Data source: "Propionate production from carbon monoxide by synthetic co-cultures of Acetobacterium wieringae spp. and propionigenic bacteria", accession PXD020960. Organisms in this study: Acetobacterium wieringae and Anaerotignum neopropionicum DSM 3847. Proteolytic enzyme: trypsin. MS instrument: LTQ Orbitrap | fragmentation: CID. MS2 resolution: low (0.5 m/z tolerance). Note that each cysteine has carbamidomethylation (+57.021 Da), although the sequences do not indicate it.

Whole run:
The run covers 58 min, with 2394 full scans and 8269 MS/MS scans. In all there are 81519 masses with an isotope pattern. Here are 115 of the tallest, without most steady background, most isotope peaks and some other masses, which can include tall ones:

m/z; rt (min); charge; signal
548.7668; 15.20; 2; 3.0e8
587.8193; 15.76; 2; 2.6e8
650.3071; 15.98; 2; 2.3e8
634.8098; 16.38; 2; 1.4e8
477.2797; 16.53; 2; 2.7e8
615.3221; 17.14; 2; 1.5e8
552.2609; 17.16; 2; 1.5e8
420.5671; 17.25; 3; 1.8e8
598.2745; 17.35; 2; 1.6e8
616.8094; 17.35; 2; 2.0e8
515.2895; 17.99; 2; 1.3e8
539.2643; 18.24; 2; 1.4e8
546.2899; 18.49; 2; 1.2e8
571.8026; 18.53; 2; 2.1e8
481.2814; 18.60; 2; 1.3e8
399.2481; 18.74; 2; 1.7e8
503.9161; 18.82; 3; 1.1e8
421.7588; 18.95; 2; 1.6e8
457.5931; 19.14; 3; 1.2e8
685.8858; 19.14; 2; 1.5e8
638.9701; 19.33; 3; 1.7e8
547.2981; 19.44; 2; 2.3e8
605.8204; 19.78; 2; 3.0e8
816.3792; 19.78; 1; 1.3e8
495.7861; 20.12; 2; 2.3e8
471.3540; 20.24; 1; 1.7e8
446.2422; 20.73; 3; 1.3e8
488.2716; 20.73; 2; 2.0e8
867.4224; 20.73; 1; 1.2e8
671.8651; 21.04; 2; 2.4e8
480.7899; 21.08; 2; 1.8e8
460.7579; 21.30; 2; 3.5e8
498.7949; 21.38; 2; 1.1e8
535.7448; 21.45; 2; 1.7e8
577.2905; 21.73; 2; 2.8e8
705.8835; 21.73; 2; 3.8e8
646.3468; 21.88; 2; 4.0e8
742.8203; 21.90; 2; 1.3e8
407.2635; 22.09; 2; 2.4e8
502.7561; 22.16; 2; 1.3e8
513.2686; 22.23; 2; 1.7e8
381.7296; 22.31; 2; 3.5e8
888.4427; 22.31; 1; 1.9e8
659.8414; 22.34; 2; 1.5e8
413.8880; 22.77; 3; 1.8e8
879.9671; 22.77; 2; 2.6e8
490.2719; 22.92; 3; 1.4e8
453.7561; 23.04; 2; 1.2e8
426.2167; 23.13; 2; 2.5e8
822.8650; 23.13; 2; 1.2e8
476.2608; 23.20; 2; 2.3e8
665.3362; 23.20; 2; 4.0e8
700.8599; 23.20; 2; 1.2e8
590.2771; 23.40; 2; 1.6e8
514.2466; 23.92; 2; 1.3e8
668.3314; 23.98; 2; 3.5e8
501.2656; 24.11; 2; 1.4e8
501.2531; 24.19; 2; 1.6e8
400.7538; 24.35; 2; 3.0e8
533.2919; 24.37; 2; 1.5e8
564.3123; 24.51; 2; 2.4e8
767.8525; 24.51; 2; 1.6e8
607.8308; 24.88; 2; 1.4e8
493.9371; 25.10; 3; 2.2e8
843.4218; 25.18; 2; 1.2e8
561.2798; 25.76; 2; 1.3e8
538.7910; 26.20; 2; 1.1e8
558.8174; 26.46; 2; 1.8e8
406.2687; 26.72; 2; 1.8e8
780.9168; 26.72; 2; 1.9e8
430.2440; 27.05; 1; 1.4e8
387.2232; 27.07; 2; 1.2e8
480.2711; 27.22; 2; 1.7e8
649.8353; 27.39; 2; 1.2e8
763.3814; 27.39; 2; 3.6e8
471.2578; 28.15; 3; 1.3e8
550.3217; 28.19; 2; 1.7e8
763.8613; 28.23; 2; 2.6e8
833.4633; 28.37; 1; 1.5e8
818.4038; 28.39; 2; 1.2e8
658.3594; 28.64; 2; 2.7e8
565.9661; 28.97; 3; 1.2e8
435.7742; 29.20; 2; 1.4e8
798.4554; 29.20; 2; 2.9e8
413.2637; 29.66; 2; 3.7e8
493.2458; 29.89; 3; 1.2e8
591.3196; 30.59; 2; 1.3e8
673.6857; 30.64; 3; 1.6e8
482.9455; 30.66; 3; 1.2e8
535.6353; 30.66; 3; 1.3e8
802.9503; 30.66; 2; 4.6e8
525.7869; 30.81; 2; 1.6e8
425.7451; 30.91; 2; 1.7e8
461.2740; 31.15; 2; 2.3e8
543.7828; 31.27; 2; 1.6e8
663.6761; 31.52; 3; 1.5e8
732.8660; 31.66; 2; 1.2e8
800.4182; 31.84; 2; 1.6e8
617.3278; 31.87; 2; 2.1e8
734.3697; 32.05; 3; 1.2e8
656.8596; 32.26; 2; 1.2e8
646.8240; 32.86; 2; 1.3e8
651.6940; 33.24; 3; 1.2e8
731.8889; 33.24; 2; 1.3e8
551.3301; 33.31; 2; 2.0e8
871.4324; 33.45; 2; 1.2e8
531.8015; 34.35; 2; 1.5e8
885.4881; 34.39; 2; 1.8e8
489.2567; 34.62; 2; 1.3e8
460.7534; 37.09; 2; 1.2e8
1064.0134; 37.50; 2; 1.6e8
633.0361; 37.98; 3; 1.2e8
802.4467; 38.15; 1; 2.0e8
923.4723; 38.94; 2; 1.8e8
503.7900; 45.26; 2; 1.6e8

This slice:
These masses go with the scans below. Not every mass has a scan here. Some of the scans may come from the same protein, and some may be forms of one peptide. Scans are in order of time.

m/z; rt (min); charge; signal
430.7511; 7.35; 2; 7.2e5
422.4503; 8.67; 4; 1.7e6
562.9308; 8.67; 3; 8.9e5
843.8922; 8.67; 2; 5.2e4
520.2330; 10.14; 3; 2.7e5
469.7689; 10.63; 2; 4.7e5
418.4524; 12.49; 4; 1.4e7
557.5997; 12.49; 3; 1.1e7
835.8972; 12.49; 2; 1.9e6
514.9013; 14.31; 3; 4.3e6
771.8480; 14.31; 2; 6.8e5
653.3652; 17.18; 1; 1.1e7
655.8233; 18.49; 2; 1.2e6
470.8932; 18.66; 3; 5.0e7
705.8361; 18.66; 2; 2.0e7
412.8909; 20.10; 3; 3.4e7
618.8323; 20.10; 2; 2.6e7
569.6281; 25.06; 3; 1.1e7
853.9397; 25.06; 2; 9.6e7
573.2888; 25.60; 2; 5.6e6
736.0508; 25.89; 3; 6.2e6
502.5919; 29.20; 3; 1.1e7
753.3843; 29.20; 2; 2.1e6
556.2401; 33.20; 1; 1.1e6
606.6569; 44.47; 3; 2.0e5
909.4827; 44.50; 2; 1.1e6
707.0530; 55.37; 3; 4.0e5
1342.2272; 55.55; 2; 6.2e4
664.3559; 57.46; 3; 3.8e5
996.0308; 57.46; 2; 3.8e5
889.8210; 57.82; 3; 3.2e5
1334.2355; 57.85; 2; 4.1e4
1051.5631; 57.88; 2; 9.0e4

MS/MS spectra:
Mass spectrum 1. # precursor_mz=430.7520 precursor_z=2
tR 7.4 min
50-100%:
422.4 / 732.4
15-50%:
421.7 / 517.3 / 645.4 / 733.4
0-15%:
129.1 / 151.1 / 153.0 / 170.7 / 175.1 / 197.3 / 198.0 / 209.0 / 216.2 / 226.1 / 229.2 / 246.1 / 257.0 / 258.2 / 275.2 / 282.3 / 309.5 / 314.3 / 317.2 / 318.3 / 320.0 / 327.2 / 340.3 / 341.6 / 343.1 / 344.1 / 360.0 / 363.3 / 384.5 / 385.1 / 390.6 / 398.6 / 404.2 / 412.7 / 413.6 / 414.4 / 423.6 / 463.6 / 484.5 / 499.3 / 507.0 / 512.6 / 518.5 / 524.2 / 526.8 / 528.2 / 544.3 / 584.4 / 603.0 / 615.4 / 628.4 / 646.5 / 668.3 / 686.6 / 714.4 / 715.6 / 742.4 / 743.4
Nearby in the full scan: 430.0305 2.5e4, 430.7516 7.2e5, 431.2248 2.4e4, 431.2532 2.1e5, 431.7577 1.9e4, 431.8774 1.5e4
Fragment annotation: 175.1 [y1], 246.1 [y2], 317.2 [y3], 517.3 [y5], 645.4 [y6], 732.4 [y7], 216.2 [b2], 544.3 [b5], 615.4 [b6], 628.4 [y6-NH3], 714.4 [y7-H2O], 198.0 [b2-H2O], 421.7 [p-H2O(2+)], 518.5 [y5 M+1], 646.5 [y6 M+1], 715.6 [y7-H2O M+1], 733.4 [y7 M+1]
What it could be:
- KSQSIAAR [firm, 99%]
Protein: Molybdopterin-dependent oxidoreductase (FXB42_01835, A0A5D0WW32)

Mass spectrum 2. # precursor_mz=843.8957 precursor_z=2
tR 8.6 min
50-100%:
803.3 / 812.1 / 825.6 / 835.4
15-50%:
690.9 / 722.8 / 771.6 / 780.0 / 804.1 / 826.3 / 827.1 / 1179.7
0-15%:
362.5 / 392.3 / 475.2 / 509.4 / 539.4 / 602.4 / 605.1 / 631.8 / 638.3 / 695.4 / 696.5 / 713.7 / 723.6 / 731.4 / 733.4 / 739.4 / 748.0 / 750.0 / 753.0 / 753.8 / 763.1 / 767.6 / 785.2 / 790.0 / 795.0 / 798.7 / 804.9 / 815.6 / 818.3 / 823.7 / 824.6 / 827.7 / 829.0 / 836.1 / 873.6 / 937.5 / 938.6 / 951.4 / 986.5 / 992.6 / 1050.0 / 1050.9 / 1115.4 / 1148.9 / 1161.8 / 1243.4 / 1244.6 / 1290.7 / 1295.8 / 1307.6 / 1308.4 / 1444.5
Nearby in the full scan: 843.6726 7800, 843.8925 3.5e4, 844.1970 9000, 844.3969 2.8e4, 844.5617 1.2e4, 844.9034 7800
Fragment annotation: 392.3 [y3], 539.4 [y4], 638.3 [y5], 695.4 [y6], 937.5 [y8], 1179.7 [y10], 1307.6 [y11], 722.8 [y12(2+)], 780.0 [y13(2+)], 992.6 [b8], 1148.9 [b10], 1295.8 [b11], 1161.8 [y10-H2O], 1290.7 [y11-NH3], 362.5 [b3-H2O], 733.4 [b6-NH3], 748.0 [b13-H2O(2+)], 835.4 [p-H2O(2+)], 938.6 [y8 M+1]
What it could be:
- KNHQEINQGVM(+15.99)CGR [firm, 99%]
Protein: Molybdopterin-dependent oxidoreductase (FXB42_01835, A0A5D0WW32)

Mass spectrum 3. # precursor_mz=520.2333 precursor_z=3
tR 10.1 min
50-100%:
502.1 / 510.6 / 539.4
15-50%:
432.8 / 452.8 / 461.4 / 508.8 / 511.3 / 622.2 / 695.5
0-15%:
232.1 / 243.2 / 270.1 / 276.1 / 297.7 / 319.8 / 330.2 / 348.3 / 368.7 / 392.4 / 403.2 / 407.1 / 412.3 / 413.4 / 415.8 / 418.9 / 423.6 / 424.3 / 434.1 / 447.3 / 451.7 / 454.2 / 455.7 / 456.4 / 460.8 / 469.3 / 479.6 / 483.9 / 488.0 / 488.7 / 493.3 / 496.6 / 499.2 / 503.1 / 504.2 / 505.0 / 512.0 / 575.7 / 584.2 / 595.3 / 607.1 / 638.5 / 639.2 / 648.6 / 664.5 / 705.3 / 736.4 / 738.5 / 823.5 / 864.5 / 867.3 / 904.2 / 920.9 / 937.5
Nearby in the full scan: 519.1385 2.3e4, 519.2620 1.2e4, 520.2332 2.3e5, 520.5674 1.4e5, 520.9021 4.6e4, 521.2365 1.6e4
Relative to scan 2, this peptide measures about 128.10 Da lighter. Shared peaks include that scan's y3, y4, y5, y6 and y8. Moved by the same mass: that scan's b8 to 864.5 (b7 here).
Fragment annotation: 392.4 [y3], 539.4 [y4], 638.5 [y5], 695.5 [y6], 348.3 [y6(2+)], 823.5 [y7], 412.3 [y7(2+)], 937.5 [y8], 469.3 [y8(2+)], 736.4 [b6], 864.5 [b7], 432.8 [b7(2+)], 461.4 [b8(2+)], 510.6 [b9(2+)], 584.2 [b10(2+)], 664.5 [b11(2+)], 502.1 [b9-H2O(2+)], 575.7 [b10-H2O(2+)]
What it could be:
- NHQEINQGVM(+15.99)CGR [firm, 99%]
Protein: Molybdopterin-dependent oxidoreductase (FXB42_01835, A0A5D0WW32)

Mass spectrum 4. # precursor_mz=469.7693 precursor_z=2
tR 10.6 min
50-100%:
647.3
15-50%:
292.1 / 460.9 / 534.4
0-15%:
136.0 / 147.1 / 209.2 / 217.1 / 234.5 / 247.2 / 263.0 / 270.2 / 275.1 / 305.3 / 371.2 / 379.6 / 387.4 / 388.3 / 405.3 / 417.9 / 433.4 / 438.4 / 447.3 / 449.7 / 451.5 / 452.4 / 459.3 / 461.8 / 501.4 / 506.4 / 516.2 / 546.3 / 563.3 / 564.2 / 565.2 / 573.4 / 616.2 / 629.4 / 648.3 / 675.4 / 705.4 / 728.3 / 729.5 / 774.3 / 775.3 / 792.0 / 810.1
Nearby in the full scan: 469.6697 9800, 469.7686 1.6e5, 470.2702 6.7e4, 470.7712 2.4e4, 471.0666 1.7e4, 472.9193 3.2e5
Fragment annotation: 305.3 [y3], 433.4 [y4], 534.4 [y5], 647.3 [y6], 292.1 [b2], 405.3 [b3], 705.4 [b6], 629.4 [y6-H2O], 275.1 [b2-NH3], 387.4 [b3-H2O], 388.3 [b3-NH3 or y7(2+)], 460.9 [p-H2O(2+)], 648.3 [y6 M+1]
What it could be:
- YKLTQASK [firm, 99%]
Protein: Molybdopterin-dependent oxidoreductase (FXB42_01835, A0A5D0WW32)

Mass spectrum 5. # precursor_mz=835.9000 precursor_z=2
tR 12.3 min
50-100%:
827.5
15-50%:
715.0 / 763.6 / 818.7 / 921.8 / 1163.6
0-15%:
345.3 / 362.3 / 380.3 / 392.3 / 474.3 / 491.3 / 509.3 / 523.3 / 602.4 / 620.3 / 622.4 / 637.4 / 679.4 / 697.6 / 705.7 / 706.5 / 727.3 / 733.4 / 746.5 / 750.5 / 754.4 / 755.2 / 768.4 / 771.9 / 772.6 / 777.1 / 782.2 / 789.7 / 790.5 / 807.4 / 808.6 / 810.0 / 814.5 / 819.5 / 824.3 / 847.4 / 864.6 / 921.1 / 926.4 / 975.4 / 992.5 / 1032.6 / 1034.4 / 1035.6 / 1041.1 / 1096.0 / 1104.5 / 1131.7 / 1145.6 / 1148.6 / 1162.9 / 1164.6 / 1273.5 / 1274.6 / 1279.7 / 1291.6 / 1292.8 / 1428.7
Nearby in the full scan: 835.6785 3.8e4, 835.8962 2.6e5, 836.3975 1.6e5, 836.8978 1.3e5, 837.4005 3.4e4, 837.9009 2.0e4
Against scan 2, the neutral mass is about 15.99 Da lighter. Recurring here: scan 2's b8, b10 and y3. Moved by the same mass: that scan's b11 to 1279.7, y4 to 523.3, y5 to 622.4, y6 to 679.4, y10 to 1163.6.
Fragment annotation: 392.3 [y3], 523.3 [y4], 622.4 [y5], 679.4 [y6], 807.4 [y7], 1034.4 [y9], 1163.6 [y10], 1291.6 [y11], 1428.7 [y12], 715.0 [y12(2+)], 771.9 [y13(2+)], 637.4 [b5], 750.5 [b6], 992.5 [b8], 1148.6 [b10], 1279.7 [b11], 790.5 [y7-NH3], 1274.6 [y11-NH3], 362.3 [b3-H2O], 491.3 [b4-NH3], 620.3 [b5-NH3], 733.4 [b6-NH3], 975.4 [b8-NH3], 1131.7 [b10-NH3], 1164.6 [y10 M+1], 1292.8 [y11 M+1]
What it could be:
- KNHQEINQGVMCGR [firm, 99%]
Protein: Molybdopterin-dependent oxidoreductase (FXB42_01835, A0A5D0WW32)

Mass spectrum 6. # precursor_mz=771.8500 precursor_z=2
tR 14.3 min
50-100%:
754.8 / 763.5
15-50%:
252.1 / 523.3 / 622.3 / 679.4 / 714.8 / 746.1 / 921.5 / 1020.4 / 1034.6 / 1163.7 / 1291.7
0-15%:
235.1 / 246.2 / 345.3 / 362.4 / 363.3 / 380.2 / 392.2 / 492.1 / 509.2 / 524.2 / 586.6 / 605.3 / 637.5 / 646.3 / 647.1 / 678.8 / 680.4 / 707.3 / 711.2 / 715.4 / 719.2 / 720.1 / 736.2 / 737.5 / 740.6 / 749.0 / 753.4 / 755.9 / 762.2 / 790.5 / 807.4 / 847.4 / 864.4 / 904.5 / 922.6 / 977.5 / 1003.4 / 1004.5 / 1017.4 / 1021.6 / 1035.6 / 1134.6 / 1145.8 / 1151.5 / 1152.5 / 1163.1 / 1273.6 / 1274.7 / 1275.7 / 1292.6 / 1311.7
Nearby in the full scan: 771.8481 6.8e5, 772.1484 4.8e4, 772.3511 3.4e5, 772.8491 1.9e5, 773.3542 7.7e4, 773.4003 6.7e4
Compared with scan 3, the neutral mass is about 15.99 Da lighter. The peaks in common include that scan's b6, b7 and y3. Moved by the same mass: that scan's y4 to 523.3, y6 to 679.4, y7 to 807.4.
Fragment annotation: 392.2 [y3], 523.3 [y4], 679.4 [y6], 807.4 [y7], 1034.6 [y9], 1163.7 [y10], 1291.7 [y11], 646.3 [y11(2+)], 714.8 [y12(2+)], 252.1 [b2], 380.2 [b3], 509.2 [b4], 736.2 [b6], 864.4 [b7], 1020.4 [b9], 1151.5 [b10], 1311.7 [b11], 1017.4 [y9-NH3], 1273.6 [y11-H2O], 1274.7 [y11-NH3], 235.1 [b2-NH3], 847.4 [b7-NH3], 1003.4 [b9-NH3], 1134.6 [b10-NH3], 622.3 [y5 or b5], 921.5 [y8 or b8], 524.2 [y4 M+1], 680.4 [y6 M+1], 1004.5 [b9-NH3 M+1], 1021.6 [b9 M+1], 1035.6 [y9 M+1], 1152.5 [b10 M+1], 1275.7 [y11-NH3 M+1], 1292.6 [y11 M+1]
What it could be:
- NHQEINQGVMCGR [firm, 99%]
Protein: Molybdopterin-dependent oxidoreductase (FXB42_01835, A0A5D0WW32)

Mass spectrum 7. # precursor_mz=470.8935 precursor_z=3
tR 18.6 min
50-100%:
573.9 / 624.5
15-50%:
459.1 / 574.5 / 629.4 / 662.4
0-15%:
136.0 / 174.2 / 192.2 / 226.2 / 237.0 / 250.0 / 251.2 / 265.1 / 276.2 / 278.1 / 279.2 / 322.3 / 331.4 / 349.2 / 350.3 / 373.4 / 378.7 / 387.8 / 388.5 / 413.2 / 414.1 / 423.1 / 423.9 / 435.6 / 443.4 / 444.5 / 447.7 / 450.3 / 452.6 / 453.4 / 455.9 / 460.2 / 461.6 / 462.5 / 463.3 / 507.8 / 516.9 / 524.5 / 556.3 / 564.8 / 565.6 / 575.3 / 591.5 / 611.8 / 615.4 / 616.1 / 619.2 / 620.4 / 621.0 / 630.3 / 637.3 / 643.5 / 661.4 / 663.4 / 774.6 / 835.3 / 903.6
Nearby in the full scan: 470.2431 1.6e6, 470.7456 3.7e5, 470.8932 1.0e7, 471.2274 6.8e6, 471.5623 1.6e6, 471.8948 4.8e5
Fragment annotation: 661.4 [y5], 331.4 [y5(2+)], 774.6 [y6], 387.8 [y6(2+)], 516.9 [y8(2+)], 573.9 [y9(2+)], 624.5 [y10(2+)], 265.1 [b2], 637.3 [b5], 564.8 [y9-H2O(2+)], 615.4 [y10-H2O(2+)], 237.0 [a2]
What it could be:
- YTNEEIHTFTR [firm, 99%]
Protein: Molybdopterin-dependent oxidoreductase (FXB42_01835, A0A5D0WW32)

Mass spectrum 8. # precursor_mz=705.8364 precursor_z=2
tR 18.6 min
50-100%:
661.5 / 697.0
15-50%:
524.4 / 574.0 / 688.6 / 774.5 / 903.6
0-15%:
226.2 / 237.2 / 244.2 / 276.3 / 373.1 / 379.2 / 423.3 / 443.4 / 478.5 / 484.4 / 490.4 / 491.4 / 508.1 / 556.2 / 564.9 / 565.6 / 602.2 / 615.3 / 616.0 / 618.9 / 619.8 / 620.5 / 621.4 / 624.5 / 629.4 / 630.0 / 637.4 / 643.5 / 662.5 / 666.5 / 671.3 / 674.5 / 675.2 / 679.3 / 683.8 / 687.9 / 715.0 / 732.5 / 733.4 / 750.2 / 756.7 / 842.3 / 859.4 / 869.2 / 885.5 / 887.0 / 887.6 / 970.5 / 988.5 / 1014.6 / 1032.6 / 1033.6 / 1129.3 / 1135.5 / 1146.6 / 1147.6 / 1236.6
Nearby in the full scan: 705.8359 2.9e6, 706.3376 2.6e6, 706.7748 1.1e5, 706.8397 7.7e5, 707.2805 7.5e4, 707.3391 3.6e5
The same neutral mass as scan 7, at another charge and at about the same time. Shared peaks include that scan's b5, y5, y6, y9(2+) and y10(2+).
Fragment annotation: 276.3 [y2], 423.3 [y3], 524.4 [y4], 661.5 [y5], 774.5 [y6], 903.6 [y7], 1032.6 [y8], 1146.6 [y9], 574.0 [y9(2+)], 624.5 [y10(2+)], 379.2 [b3], 637.4 [b5], 887.6 [b7], 988.5 [b8], 1135.5 [b9], 1236.6 [b10], 643.5 [y5-H2O], 885.5 [y7-H2O], 1014.6 [y8-H2O], 490.4 [b4-H2O], 732.5 [b6-H2O], 970.5 [b8-H2O], 237.2 [a2], 859.4 [a7], 697.0 [p-H2O(2+)], 662.5 [y5 M+1], 1033.6 [y8 M+1], 1147.6 [y9 M+1]
What it could be:
- YTNEEIHTFTR [firm, 99%]
Protein: Molybdopterin-dependent oxidoreductase (FXB42_01835, A0A5D0WW32)

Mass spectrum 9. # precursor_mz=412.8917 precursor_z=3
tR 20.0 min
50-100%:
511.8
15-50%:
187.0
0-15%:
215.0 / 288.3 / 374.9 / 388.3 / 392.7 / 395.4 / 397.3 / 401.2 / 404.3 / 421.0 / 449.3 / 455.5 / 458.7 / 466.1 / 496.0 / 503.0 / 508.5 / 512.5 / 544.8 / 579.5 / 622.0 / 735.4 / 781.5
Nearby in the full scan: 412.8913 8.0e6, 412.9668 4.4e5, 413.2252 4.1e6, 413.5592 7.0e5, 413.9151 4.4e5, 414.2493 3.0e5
Fragment annotation: 288.3 [y2], 579.5 [y4], 781.5 [y6], 455.5 [y7(2+)], 511.8 [y8(2+)], 215.0 [b2], 503.0 [y8-H2O(2+)], 187.0 [a2]
What it could be:
- DVLKSDYQIR [firm, 99%]
Protein: Molybdopterin-dependent oxidoreductase (FXB42_01835, A0A5D0WW32)

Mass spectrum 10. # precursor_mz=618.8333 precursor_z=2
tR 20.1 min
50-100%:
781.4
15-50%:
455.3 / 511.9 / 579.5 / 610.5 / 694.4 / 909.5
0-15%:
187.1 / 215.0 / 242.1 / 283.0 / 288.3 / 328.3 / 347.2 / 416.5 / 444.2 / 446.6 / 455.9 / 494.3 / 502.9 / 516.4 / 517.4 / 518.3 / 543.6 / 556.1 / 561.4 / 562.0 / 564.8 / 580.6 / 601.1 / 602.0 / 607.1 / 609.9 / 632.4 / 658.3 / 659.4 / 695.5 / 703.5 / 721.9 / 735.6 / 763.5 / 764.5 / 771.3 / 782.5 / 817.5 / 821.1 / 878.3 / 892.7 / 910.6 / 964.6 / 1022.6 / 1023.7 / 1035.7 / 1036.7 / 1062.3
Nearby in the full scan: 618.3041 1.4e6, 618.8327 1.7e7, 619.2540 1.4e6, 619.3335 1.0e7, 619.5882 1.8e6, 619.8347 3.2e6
The same neutral mass as scan 9, in a different charge state and at about the same time. Recurring here: scan 9's b2, y4, y6, y7(2+) and y8(2+).
Fragment annotation: 579.5 [y4], 694.4 [y5], 781.4 [y6], 909.5 [y7], 455.3 [y7(2+)], 1022.6 [y8], 511.9 [y8(2+)], 215.0 [b2], 658.3 [b6], 763.5 [y6-H2O], 502.9 [y8-H2O(2+)], 187.1 [a2], 561.4 [y4-H2O or y9(2+)], 609.9 [p-H2O(2+)], 580.6 [y4 M+1], 659.4 [b6 M+1], 695.5 [y5 M+1], 782.5 [y6 M+1], 910.6 [y7 M+1], 1023.7 [y8 M+1]
What it could be:
- DVLKSDYQIR [firm, 99%]
Protein: Molybdopterin-dependent oxidoreductase (FXB42_01835, A0A5D0WW32)

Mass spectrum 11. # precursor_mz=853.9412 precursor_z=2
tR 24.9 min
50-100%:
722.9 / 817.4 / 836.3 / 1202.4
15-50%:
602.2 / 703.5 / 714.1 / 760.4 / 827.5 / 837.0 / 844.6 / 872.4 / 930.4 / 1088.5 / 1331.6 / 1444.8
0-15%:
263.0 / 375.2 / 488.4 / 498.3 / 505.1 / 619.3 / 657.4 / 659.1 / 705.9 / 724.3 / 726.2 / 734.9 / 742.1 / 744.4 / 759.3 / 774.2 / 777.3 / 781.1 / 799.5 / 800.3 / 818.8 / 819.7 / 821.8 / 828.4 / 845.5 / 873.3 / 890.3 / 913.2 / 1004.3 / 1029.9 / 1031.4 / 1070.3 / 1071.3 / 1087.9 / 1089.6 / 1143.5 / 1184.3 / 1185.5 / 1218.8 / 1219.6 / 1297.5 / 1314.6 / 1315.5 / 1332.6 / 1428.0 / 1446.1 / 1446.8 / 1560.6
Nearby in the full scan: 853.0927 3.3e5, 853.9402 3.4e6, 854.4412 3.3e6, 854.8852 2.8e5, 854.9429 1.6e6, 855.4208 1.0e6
Fragment annotation: 375.2 [y3], 488.4 [y4], 703.5 [y6], 817.4 [y7], 930.4 [y8], 1031.4 [y9], 1088.5 [y10], 1202.4 [y11], 1331.6 [y12], 1444.8 [y13], 722.9 [y13(2+)], 263.0 [b2], 505.1 [b4], 619.3 [b5], 777.3 [b7], 890.3 [b8], 1004.3 [b9], 1446.8 [b13], 1560.6 [b14], 800.3 [y7-NH3], 1185.5 [y11-NH3], 657.4 [y12-H2O(2+)], 759.3 [b7-H2O], 760.4 [b7-NH3], 872.4 [b8-H2O], 602.2 [y5 or b5-NH3], 1314.6 [b12-H2O or y12-NH3], 1089.6 [y10 M+1]
What it could be:
- YVLENGTINTNLNNK [firm, 99%]
Protein: Molybdopterin-dependent oxidoreductase (FXB42_01835, A0A5D0WW32)

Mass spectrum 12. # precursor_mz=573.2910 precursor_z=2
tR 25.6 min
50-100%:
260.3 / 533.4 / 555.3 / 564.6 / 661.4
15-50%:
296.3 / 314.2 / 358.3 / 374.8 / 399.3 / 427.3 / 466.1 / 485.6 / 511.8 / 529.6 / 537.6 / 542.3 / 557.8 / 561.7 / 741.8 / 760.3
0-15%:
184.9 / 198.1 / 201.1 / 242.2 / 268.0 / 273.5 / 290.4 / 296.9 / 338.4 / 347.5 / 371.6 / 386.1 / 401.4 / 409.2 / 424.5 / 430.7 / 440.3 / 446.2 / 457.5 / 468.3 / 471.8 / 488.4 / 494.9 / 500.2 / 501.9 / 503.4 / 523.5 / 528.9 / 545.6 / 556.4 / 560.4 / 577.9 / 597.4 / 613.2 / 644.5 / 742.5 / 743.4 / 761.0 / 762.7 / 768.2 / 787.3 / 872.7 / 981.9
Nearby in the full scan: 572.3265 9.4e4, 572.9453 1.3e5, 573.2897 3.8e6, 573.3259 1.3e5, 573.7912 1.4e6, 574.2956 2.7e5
Fragment annotation: 290.4 [y2], 347.5 [y3], 533.4 [y4], 661.4 [y5], 760.3 [y6], 386.1 [b4], 468.3 [b5-NH3], 358.3 [a4], 485.6 [b5 or y8-H2O(2+)], 564.6 [p-H2O(2+)]
What it could be:
- GTNLVQWGDR [firm, 99%]
Protein: Molybdopterin-dependent oxidoreductase (FXB42_01835, A0A5D0WW32)

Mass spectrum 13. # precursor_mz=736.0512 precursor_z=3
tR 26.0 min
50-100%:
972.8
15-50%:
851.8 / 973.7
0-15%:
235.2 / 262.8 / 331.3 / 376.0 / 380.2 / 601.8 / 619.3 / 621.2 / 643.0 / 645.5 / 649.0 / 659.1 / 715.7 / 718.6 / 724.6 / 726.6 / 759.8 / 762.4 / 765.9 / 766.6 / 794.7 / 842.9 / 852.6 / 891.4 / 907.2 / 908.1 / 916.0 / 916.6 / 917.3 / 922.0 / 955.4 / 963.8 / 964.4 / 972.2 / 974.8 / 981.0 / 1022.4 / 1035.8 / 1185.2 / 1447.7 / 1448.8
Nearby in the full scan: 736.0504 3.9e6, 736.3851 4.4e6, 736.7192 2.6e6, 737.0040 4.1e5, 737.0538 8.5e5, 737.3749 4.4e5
Fragment annotation: 380.2 [y6(2+)], 765.9 [y13(2+)], 794.7 [y14(2+)], 851.8 [y15(2+)], 916.0 [y16(2+)], 972.8 [y17(2+)], 649.0 [y17(3+)], 262.8 [b2], 376.0 [b3], 724.6 [b13(2+)], 963.8 [y17-NH3(2+) or y17-H2O(2+)]
What it could be:
- YVLENGTINTNLN(+0.98)NKEQLK [tentative, 55%]
- YVLENGTINTN(+0.98)LNNKEQLK [speculative, 25%]
- YVLENGTIN(+0.98)TNLNNKEQLK [speculative, 10%]
Protein: Molybdopterin-dependent oxidoreductase (FXB42_01835, A0A5D0WW32)

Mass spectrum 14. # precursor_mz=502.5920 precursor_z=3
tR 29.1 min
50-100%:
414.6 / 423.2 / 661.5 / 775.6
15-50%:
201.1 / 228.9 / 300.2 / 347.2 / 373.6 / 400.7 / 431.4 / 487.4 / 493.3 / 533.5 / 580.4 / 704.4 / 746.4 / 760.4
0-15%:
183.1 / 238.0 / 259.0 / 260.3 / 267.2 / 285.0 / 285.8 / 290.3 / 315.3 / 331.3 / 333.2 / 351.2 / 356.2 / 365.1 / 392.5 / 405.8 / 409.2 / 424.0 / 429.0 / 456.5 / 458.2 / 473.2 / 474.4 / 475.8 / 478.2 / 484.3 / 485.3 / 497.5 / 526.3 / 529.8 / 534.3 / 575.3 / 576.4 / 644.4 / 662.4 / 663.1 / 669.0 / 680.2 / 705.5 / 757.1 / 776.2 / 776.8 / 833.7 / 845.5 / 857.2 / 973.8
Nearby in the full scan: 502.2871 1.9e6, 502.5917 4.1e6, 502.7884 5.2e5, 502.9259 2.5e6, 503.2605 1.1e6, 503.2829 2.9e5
Against scan 12, the neutral mass is about 360.19 Da heavier. The peaks in common include that scan's y2, y3, y4, y5 and y6. Shifted by that mass: scan 12's b4 to 746.4 (b7 here).
Fragment annotation: 290.3 [y2], 347.2 [y3], 533.5 [y4], 267.2 [y4(2+)], 661.5 [y5], 331.3 [y5(2+)], 760.4 [y6], 260.3 [b5(2+)], 746.4 [b7], 373.6 [b7(2+)], 845.5 [b8], 423.2 [b8(2+)], 487.4 [b9(2+)], 580.4 [b10(2+)], 485.3 [y8-H2O(2+)], 414.6 [b8-H2O(2+)], 333.2 [a3], 534.3 [y4 M+1], 662.4 [y5 M+1]
What it could be:
- GRFGTNLVQWGDR [firm, 99%]
Protein: Molybdopterin-dependent oxidoreductase (FXB42_01835, A0A5D0WW32)

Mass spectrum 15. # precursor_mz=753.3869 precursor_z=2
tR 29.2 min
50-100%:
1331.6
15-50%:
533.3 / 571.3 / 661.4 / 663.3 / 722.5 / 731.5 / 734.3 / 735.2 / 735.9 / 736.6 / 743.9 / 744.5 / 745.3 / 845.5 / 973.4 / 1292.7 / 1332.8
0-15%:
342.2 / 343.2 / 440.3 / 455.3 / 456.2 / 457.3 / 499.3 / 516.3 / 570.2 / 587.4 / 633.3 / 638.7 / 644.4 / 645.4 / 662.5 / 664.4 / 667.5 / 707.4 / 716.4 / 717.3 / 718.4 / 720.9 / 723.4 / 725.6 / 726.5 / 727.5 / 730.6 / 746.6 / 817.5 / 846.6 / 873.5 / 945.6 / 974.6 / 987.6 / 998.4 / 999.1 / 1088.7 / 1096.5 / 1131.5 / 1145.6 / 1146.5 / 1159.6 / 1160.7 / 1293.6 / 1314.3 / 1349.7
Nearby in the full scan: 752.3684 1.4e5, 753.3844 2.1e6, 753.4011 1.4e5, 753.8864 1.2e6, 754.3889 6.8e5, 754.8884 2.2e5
The same neutral mass as scan 14, at another charge and at about the same time. The peaks in common include that scan's b8, y4 and y5.
Fragment annotation: 533.3 [y4], 661.4 [y5], 873.5 [y7], 987.6 [y8], 1088.7 [y9], 1145.6 [y10], 1292.7 [y11], 633.3 [b6], 845.5 [b8], 973.4 [b9], 1159.6 [b10], 1331.6 [b12], 516.3 [y4-NH3], 817.5 [a8], 945.6 [a9], 1131.5 [a10], 744.5 [p-H2O(2+)], 745.3 [p-NH3(2+)], 662.5 [y5 M+1], 846.6 [b8 M+1], 974.6 [b9 M+1], 1146.5 [y10 M+1], 1160.7 [b10 M+1], 1293.6 [y11 M+1], 1332.8 [b12 M+1]
What it could be:
- GRFGTNLVQWGDR [firm, 99%]
Protein: Molybdopterin-dependent oxidoreductase (FXB42_01835, A0A5D0WW32)

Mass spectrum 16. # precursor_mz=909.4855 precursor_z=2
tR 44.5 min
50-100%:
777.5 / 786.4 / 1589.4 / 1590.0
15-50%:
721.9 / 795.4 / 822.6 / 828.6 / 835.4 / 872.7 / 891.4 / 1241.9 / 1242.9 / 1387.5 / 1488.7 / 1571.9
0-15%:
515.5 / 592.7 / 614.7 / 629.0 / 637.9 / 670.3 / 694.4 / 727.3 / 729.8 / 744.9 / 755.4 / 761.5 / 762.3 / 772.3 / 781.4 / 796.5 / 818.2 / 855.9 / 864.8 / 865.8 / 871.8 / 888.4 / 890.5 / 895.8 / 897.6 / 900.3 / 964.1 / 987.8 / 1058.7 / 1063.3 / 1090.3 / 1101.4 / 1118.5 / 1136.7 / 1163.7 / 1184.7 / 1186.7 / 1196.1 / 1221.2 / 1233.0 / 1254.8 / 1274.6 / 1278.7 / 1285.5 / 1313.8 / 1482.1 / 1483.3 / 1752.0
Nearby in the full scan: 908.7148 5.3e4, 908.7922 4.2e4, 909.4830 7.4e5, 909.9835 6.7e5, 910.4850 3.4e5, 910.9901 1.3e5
Fragment annotation: 1058.7 [y9], 1186.7 [y10], 1285.5 [y11], 1118.5 [b10], 1274.6 [b11], 637.9 [b11(2+)], 1387.5 [b12], 694.4 [b12(2+)], 1488.7 [b13], 744.9 [b13(2+)], 1589.4 [b14], 795.4 [b14(2+)], 1101.4 [b10-NH3], 1571.9 [b14-H2O], 900.3 [p-H2O(2+)]
What it could be:
- FGTNLVQWGDRITTPL [firm, 99%]
Protein: Molybdopterin-dependent oxidoreductase (FXB42_01835, A0A5D0WW32)

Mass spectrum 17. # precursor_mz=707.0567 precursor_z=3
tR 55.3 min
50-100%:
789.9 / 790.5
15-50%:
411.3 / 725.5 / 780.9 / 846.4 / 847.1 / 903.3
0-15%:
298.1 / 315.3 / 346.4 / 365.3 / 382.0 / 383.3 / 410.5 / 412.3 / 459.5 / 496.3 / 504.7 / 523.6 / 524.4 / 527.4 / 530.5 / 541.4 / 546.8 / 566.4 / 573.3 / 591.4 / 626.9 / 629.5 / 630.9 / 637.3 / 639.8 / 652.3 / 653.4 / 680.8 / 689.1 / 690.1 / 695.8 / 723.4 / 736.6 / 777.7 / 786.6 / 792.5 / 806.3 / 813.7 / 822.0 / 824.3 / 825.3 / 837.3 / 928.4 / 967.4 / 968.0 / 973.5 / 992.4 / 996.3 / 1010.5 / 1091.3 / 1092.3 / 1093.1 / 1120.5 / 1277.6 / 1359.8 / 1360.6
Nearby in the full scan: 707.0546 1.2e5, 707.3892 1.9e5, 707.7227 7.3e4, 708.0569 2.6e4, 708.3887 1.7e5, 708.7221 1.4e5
Fragment annotation: 346.4 [y3], 530.5 [y5], 629.5 [y6], 813.7 [y8], 1277.6 [y11], 690.1 [y12(2+)], 725.5 [y13(2+)], 789.9 [y14(2+)], 846.4 [y15(2+)], 903.3 [y16(2+)], 968.0 [y17(2+)], 996.3 [y18(2+)], 541.4 [b5], 780.9 [y14-H2O(2+)], 298.1 [b3-NH3], 411.3 [b4-NH3], 652.3 [b6-H2O], 723.4 [b7-H2O], 824.3 [b8-H2O], 1010.5 [b9-H2O], 786.6 [b14-H2O(2+)], 412.3 [b4-NH3 M+1]
What it could be:
- QGELIEATWYDALVAIAKK [firm, 99%]
Protein: Molybdopterin-dependent oxidoreductase (FXB42_01835, A0A5D0WW32)

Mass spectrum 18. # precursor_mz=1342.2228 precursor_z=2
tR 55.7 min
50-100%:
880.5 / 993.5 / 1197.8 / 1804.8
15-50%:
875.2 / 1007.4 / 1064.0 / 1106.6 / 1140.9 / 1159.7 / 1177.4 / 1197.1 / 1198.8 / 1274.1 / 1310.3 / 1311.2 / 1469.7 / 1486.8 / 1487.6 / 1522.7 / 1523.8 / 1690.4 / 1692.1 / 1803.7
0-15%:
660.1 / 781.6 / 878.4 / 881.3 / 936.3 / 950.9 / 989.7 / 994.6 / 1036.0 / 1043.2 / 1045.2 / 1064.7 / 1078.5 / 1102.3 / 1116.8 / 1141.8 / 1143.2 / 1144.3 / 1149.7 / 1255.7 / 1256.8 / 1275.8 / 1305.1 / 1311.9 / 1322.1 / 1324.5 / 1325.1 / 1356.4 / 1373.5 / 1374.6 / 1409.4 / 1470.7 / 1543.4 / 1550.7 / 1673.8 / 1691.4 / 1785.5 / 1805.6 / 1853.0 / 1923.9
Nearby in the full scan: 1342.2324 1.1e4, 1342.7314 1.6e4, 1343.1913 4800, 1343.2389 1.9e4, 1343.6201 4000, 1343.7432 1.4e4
Fragment annotation: 880.5 [y8], 993.5 [y9], 1197.8 [y11], 1522.7 [y14], 660.1 [b6], 1373.5 [b13], 1486.8 [b14], 1803.7 [b17], 1144.3 [b11-NH3], 1469.7 [b14-NH3], 1673.8 [b16-NH3], 881.3 [y8 M+1], 994.6 [y9 M+1], 1198.8 [y11 M+1], 1470.7 [b14-NH3 M+1], 1487.6 [b14 M+1], 1523.8 [y14 M+1]
What it could be:
- DM(+15.99)NAIVTADTILVLGM(+15.99)LPVNNPIVK [good, 90%]
Protein: Molybdopterin-dependent oxidoreductase (FXB42_01835, A0A5D0WW32)

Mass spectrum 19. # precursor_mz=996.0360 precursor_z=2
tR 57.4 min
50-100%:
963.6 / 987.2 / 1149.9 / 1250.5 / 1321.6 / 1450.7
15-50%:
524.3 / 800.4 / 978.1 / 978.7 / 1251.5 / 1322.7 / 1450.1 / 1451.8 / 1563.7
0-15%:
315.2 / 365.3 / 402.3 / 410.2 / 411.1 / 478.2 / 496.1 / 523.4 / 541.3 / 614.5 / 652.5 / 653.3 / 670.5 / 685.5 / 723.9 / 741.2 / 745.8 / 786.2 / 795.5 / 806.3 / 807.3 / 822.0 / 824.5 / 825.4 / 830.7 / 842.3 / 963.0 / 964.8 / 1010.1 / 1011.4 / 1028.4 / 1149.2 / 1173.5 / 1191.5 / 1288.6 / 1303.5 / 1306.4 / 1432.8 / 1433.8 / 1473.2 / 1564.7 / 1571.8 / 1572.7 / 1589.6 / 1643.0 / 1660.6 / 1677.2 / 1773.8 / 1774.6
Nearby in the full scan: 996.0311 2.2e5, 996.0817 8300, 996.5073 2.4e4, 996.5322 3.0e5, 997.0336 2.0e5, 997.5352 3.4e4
Relative to scan 17, this peptide measures about 128.09 Da lighter. Recurring here: scan 17's b5. Moved by the same mass: scan 17's y5 to 402.3 (y4 here), y8 to 685.5 (y7 here), y11 to 1149.9 (y10 here).
Fragment annotation: 402.3 [y4], 614.5 [y6], 685.5 [y7], 800.4 [y8], 963.6 [y9], 1149.9 [y10], 1250.5 [y11], 1321.6 [y12], 1450.7 [y13], 1563.7 [y14], 315.2 [b3], 541.3 [b5], 670.5 [b6], 741.2 [b7], 842.3 [b8], 1028.4 [b9], 1191.5 [b10], 1306.4 [b11], 1589.6 [b14], 1660.6 [b15], 1773.8 [b16], 1303.5 [y12-H2O], 1432.8 [y13-H2O], 410.2 [b4-H2O], 411.1 [b4-NH3], 523.4 [b5-H2O], 524.3 [b5-NH3], 824.5 [b8-H2O], 1011.4 [b9-NH3], 1173.5 [b10-H2O], 1288.6 [b11-H2O], 1571.8 [b14-H2O], 652.5 [y12-H2O(2+) or b6-H2O], 987.2 [p-H2O(2+)], 1251.5 [y11 M+1], 1322.7 [y12 M+1], 1451.8 [y13 M+1], 1564.7 [y14 M+1], 1774.6 [b16 M+1]
What it could be:
- QGELIEATWYDALVAIAK [good, 90%]
Protein: Molybdopterin-dependent oxidoreductase (FXB42_01835, A0A5D0WW32)

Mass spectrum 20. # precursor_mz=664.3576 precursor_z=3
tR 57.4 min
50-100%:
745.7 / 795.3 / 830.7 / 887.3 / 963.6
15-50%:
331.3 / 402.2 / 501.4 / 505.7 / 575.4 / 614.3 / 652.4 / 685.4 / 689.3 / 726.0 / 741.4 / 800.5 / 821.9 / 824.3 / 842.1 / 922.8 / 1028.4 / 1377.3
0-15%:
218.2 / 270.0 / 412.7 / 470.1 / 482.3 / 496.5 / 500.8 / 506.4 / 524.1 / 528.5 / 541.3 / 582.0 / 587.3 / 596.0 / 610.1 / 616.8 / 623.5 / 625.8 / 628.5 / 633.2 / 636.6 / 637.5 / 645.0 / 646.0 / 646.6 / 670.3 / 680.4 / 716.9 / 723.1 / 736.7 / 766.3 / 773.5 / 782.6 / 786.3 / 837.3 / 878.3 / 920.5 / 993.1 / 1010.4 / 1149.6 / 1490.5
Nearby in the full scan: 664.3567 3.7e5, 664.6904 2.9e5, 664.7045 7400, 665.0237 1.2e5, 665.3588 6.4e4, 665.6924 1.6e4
The same neutral mass as scan 19, at another charge and at about the same time. Recurring here: that scan's b7, b9, y4, y6, y7, y8, y9 and y10.
Fragment annotation: 218.2 [y2], 331.3 [y3], 402.2 [y4], 501.4 [y5], 614.3 [y6], 685.4 [y7], 800.5 [y8], 963.6 [y9], 482.3 [y9(2+)], 1149.6 [y10], 575.4 [y10(2+)], 625.8 [y11(2+)], 726.0 [y13(2+)], 541.3 [b5], 670.3 [b6], 741.4 [b7], 1028.4 [b9], 596.0 [b10(2+)], 689.3 [b12(2+)], 1490.5 [b13], 745.7 [b13(2+)], 795.3 [b14(2+)], 830.7 [b15(2+)], 887.3 [b16(2+)], 616.8 [y11-H2O(2+)], 716.9 [y13-H2O(2+)], 773.5 [y14-H2O(2+)], 524.1 [b5-NH3], 824.3 [b8-H2O], 1010.4 [b9-H2O], 505.7 [b9-H2O(2+)], 587.3 [b10-H2O(2+)], 645.0 [b11-H2O(2+)], 680.4 [b12-H2O(2+)], 736.7 [b13-H2O(2+)], 786.3 [b14-H2O(2+)], 821.9 [b15-H2O(2+)], 878.3 [b16-H2O(2+)], 652.4 [y12-H2O(2+) or b6-H2O]
What it could be:
- QGELIEATWYDALVAIAK [firm, 99%]
Protein: Molybdopterin-dependent oxidoreductase (FXB42_01835, A0A5D0WW32)

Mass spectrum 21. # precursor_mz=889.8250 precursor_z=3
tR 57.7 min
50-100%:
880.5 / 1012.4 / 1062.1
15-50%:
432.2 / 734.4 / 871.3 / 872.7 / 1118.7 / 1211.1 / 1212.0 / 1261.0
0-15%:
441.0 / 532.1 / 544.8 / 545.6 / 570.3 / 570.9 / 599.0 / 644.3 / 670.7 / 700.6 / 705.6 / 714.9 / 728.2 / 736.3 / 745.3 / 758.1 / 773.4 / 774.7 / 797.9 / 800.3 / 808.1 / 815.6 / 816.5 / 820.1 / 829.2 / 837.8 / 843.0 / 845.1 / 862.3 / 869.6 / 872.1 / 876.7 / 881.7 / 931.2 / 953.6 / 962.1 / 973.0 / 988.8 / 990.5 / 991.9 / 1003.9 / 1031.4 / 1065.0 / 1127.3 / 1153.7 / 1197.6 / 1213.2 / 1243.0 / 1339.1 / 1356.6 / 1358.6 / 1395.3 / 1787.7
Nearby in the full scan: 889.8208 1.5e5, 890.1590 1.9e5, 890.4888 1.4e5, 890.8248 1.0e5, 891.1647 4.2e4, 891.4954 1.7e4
Compared with scan 18, this peptide measures about 15.98 Da lighter. Recurring here: that scan's y8 and y11. Shifted by that mass: that scan's b6 to 644.3, b17 to 1787.7.
Fragment annotation: 570.3 [y5], 880.5 [y8], 441.0 [y8(2+)], 570.9 [y10(2+)], 1197.6 [y11], 705.6 [y13(2+)], 962.1 [y18(2+)], 1012.4 [y19(2+)], 1062.1 [y20(2+)], 1118.7 [y21(2+)], 1211.1 [y23(2+)], 432.2 [b4], 644.3 [b6], 745.3 [b7], 816.5 [b8], 931.2 [b9], 736.3 [b14(2+)], 837.8 [b16(2+)], 1787.7 [b17], 1261.0 [b24(2+)], 728.2 [b7-NH3], 881.7 [y8 M+1]
What it could be:
- DMNAIVTADTILVLGM(+15.99)LPVNNPIVK [firm, 99%]
Protein: Molybdopterin-dependent oxidoreductase (FXB42_01835, A0A5D0WW32)

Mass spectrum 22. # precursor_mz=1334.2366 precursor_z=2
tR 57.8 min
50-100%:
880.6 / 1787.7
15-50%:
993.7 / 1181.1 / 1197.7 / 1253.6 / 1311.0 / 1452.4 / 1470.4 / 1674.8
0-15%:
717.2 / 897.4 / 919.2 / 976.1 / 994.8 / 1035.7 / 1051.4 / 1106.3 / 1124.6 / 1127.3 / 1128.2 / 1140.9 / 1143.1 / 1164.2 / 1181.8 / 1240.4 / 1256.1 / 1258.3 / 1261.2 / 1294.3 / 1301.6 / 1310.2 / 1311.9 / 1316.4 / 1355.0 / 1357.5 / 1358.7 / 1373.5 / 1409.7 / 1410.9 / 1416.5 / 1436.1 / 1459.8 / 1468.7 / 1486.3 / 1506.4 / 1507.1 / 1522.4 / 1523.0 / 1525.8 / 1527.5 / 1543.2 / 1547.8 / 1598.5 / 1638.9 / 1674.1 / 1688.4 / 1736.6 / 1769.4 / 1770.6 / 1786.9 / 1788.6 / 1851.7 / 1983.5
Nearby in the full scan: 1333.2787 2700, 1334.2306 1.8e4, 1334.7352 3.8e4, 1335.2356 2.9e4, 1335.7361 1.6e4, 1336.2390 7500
Same neutral mass as scan 21, in a different charge state and at about the same time. The peaks in common include that scan's b17, y8 and y11.
Fragment annotation: 880.6 [y8], 993.7 [y9], 1197.7 [y11], 1311.0 [y12], 1409.7 [y13], 1523.0 [y14], 1357.5 [b13], 1527.5 [b15], 1674.8 [b16], 1787.7 [b17], 1127.3 [b11-H2O], 717.2 [a7], 994.8 [y9 M+1], 1128.2 [b11-H2O M+1], 1311.9 [y12 M+1], 1358.7 [b13 M+1], 1410.9 [y13 M+1], 1788.6 [b17 M+1]
What it could be:
- DMNAIVTADTILVLGM(+15.99)LPVNNPIVK [good, 90%]
Protein: Molybdopterin-dependent oxidoreductase (FXB42_01835, A0A5D0WW32)

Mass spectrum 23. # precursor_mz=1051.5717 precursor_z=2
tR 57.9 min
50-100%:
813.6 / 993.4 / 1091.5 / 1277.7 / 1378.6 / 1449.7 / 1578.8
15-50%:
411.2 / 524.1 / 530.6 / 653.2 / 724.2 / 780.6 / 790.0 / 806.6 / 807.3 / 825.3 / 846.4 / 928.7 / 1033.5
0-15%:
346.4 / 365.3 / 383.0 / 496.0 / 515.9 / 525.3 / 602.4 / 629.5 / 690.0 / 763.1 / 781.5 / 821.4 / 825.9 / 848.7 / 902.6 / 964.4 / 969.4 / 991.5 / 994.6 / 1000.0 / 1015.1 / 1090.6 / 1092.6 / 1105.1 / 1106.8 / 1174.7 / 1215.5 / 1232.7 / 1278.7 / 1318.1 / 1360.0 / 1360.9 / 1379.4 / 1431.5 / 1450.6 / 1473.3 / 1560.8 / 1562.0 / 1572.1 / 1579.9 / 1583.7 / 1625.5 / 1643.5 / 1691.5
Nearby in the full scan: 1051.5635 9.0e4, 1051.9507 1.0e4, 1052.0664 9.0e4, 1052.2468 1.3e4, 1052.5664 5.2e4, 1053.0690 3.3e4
Relative to scan 17, this peptide measures about 17.02 Da lighter. Shared peaks include that scan's y3, y5, y6, y8, y11, y12(2+), y14(2+) and y15(2+). Moved by the same mass: scan 17's b5 to 524.1.
Fragment annotation: 346.4 [y3], 530.6 [y5], 629.5 [y6], 813.6 [y8], 928.7 [y9], 1091.5 [y10], 1277.7 [y11], 1378.6 [y12], 690.0 [y12(2+)], 1449.7 [y13], 1578.8 [y14], 790.0 [y14(2+)], 846.4 [y15(2+)], 411.2 [b4], 524.1 [b5], 653.2 [b6], 724.2 [b7], 825.3 [b8], 1174.7 [b10], 1560.8 [y14-H2O], 807.3 [b8-H2O], 993.4 [b9-H2O], 1625.5 [b15-H2O], 383.0 [a4], 525.3 [b5 M+1], 994.6 [b9-H2O M+1], 1092.6 [y10 M+1], 1278.7 [y11 M+1], 1450.6 [y13 M+1], 1579.9 [y14 M+1]
What it could be:
- (-17.03)-QGELIEATWYDALVAIAKK [good, 90%]
Protein: Molybdopterin-dependent oxidoreductase (FXB42_01835, A0A5D0WW32)

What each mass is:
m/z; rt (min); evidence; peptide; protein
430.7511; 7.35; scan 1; KSQSIAAR; Molybdopterin-dependent oxidoreductase (A0A5D0WW32)
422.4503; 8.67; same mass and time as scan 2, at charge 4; KNHQEINQGVM(+15.99)CGR; Molybdopterin-dependent oxidoreductase (A0A5D0WW32)
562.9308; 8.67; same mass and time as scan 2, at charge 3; KNHQEINQGVM(+15.99)CGR; Molybdopterin-dependent oxidoreductase (A0A5D0WW32)
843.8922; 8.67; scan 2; KNHQEINQGVM(+15.99)CGR; Molybdopterin-dependent oxidoreductase (A0A5D0WW32)
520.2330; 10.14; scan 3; NHQEINQGVM(+15.99)CGR; Molybdopterin-dependent oxidoreductase (A0A5D0WW32)
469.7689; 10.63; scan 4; YKLTQASK; Molybdopterin-dependent oxidoreductase (A0A5D0WW32)
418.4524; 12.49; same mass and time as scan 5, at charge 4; KNHQEINQGVMCGR; Molybdopterin-dependent oxidoreductase (A0A5D0WW32)
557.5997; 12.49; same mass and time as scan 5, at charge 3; KNHQEINQGVMCGR; Molybdopterin-dependent oxidoreductase (A0A5D0WW32)
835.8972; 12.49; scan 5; KNHQEINQGVMCGR; Molybdopterin-dependent oxidoreductase (A0A5D0WW32)
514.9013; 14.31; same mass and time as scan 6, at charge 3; NHQEINQGVMCGR; Molybdopterin-dependent oxidoreductase (A0A5D0WW32)
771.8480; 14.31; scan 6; NHQEINQGVMCGR; Molybdopterin-dependent oxidoreductase (A0A5D0WW32)
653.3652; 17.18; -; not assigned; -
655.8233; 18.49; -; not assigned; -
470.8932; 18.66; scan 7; YTNEEIHTFTR; Molybdopterin-dependent oxidoreductase (A0A5D0WW32)
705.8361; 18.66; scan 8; YTNEEIHTFTR; Molybdopterin-dependent oxidoreductase (A0A5D0WW32)
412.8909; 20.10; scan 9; DVLKSDYQIR; Molybdopterin-dependent oxidoreductase (A0A5D0WW32)
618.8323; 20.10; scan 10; DVLKSDYQIR; Molybdopterin-dependent oxidoreductase (A0A5D0WW32)
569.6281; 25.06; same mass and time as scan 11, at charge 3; YVLENGTINTNLNNK; Molybdopterin-dependent oxidoreductase (A0A5D0WW32)
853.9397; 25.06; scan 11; YVLENGTINTNLNNK; Molybdopterin-dependent oxidoreductase (A0A5D0WW32)
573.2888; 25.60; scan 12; GTNLVQWGDR; Molybdopterin-dependent oxidoreductase (A0A5D0WW32)
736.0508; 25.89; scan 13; YVLENGTINTNLN(+0.98)NKEQLK (site uncertain); Molybdopterin-dependent oxidoreductase (A0A5D0WW32)
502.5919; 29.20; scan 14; GRFGTNLVQWGDR; Molybdopterin-dependent oxidoreductase (A0A5D0WW32)
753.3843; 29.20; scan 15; GRFGTNLVQWGDR; Molybdopterin-dependent oxidoreductase (A0A5D0WW32)
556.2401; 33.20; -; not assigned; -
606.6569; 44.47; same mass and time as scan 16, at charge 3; FGTNLVQWGDRITTPL; Molybdopterin-dependent oxidoreductase (A0A5D0WW32)
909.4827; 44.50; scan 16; FGTNLVQWGDRITTPL; Molybdopterin-dependent oxidoreductase (A0A5D0WW32)
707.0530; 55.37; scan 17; QGELIEATWYDALVAIAKK; Molybdopterin-dependent oxidoreductase (A0A5D0WW32)
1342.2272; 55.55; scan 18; DM(+15.99)NAIVTADTILVLGM(+15.99)LPVNNPIVK; Molybdopterin-dependent oxidoreductase (A0A5D0WW32)
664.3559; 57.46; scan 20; QGELIEATWYDALVAIAK; Molybdopterin-dependent oxidoreductase (A0A5D0WW32)
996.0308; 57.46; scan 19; QGELIEATWYDALVAIAK; Molybdopterin-dependent oxidoreductase (A0A5D0WW32)
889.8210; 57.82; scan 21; DMNAIVTADTILVLGM(+15.99)LPVNNPIVK; Molybdopterin-dependent oxidoreductase (A0A5D0WW32)
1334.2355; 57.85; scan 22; DMNAIVTADTILVLGM(+15.99)LPVNNPIVK; Molybdopterin-dependent oxidoreductase (A0A5D0WW32)
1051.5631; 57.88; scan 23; (-17.03)-QGELIEATWYDALVAIAKK; Molybdopterin-dependent oxidoreductase (A0A5D0WW32)

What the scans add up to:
- Scans 1, 2, 3, 4, 5, 6, 7, 8, 9, 10, 11, 12, 13, 14, 15, 16, 17, 18, 19, 20, 21, 22 and 23: 14 peptides of Molybdopterin-dependent oxidoreductase (FXB42_01835, A0A5D0WW32). These scans cover residues 722-753, 758-783, 797-807, 828-870 and 908-926 of its 1171 residues.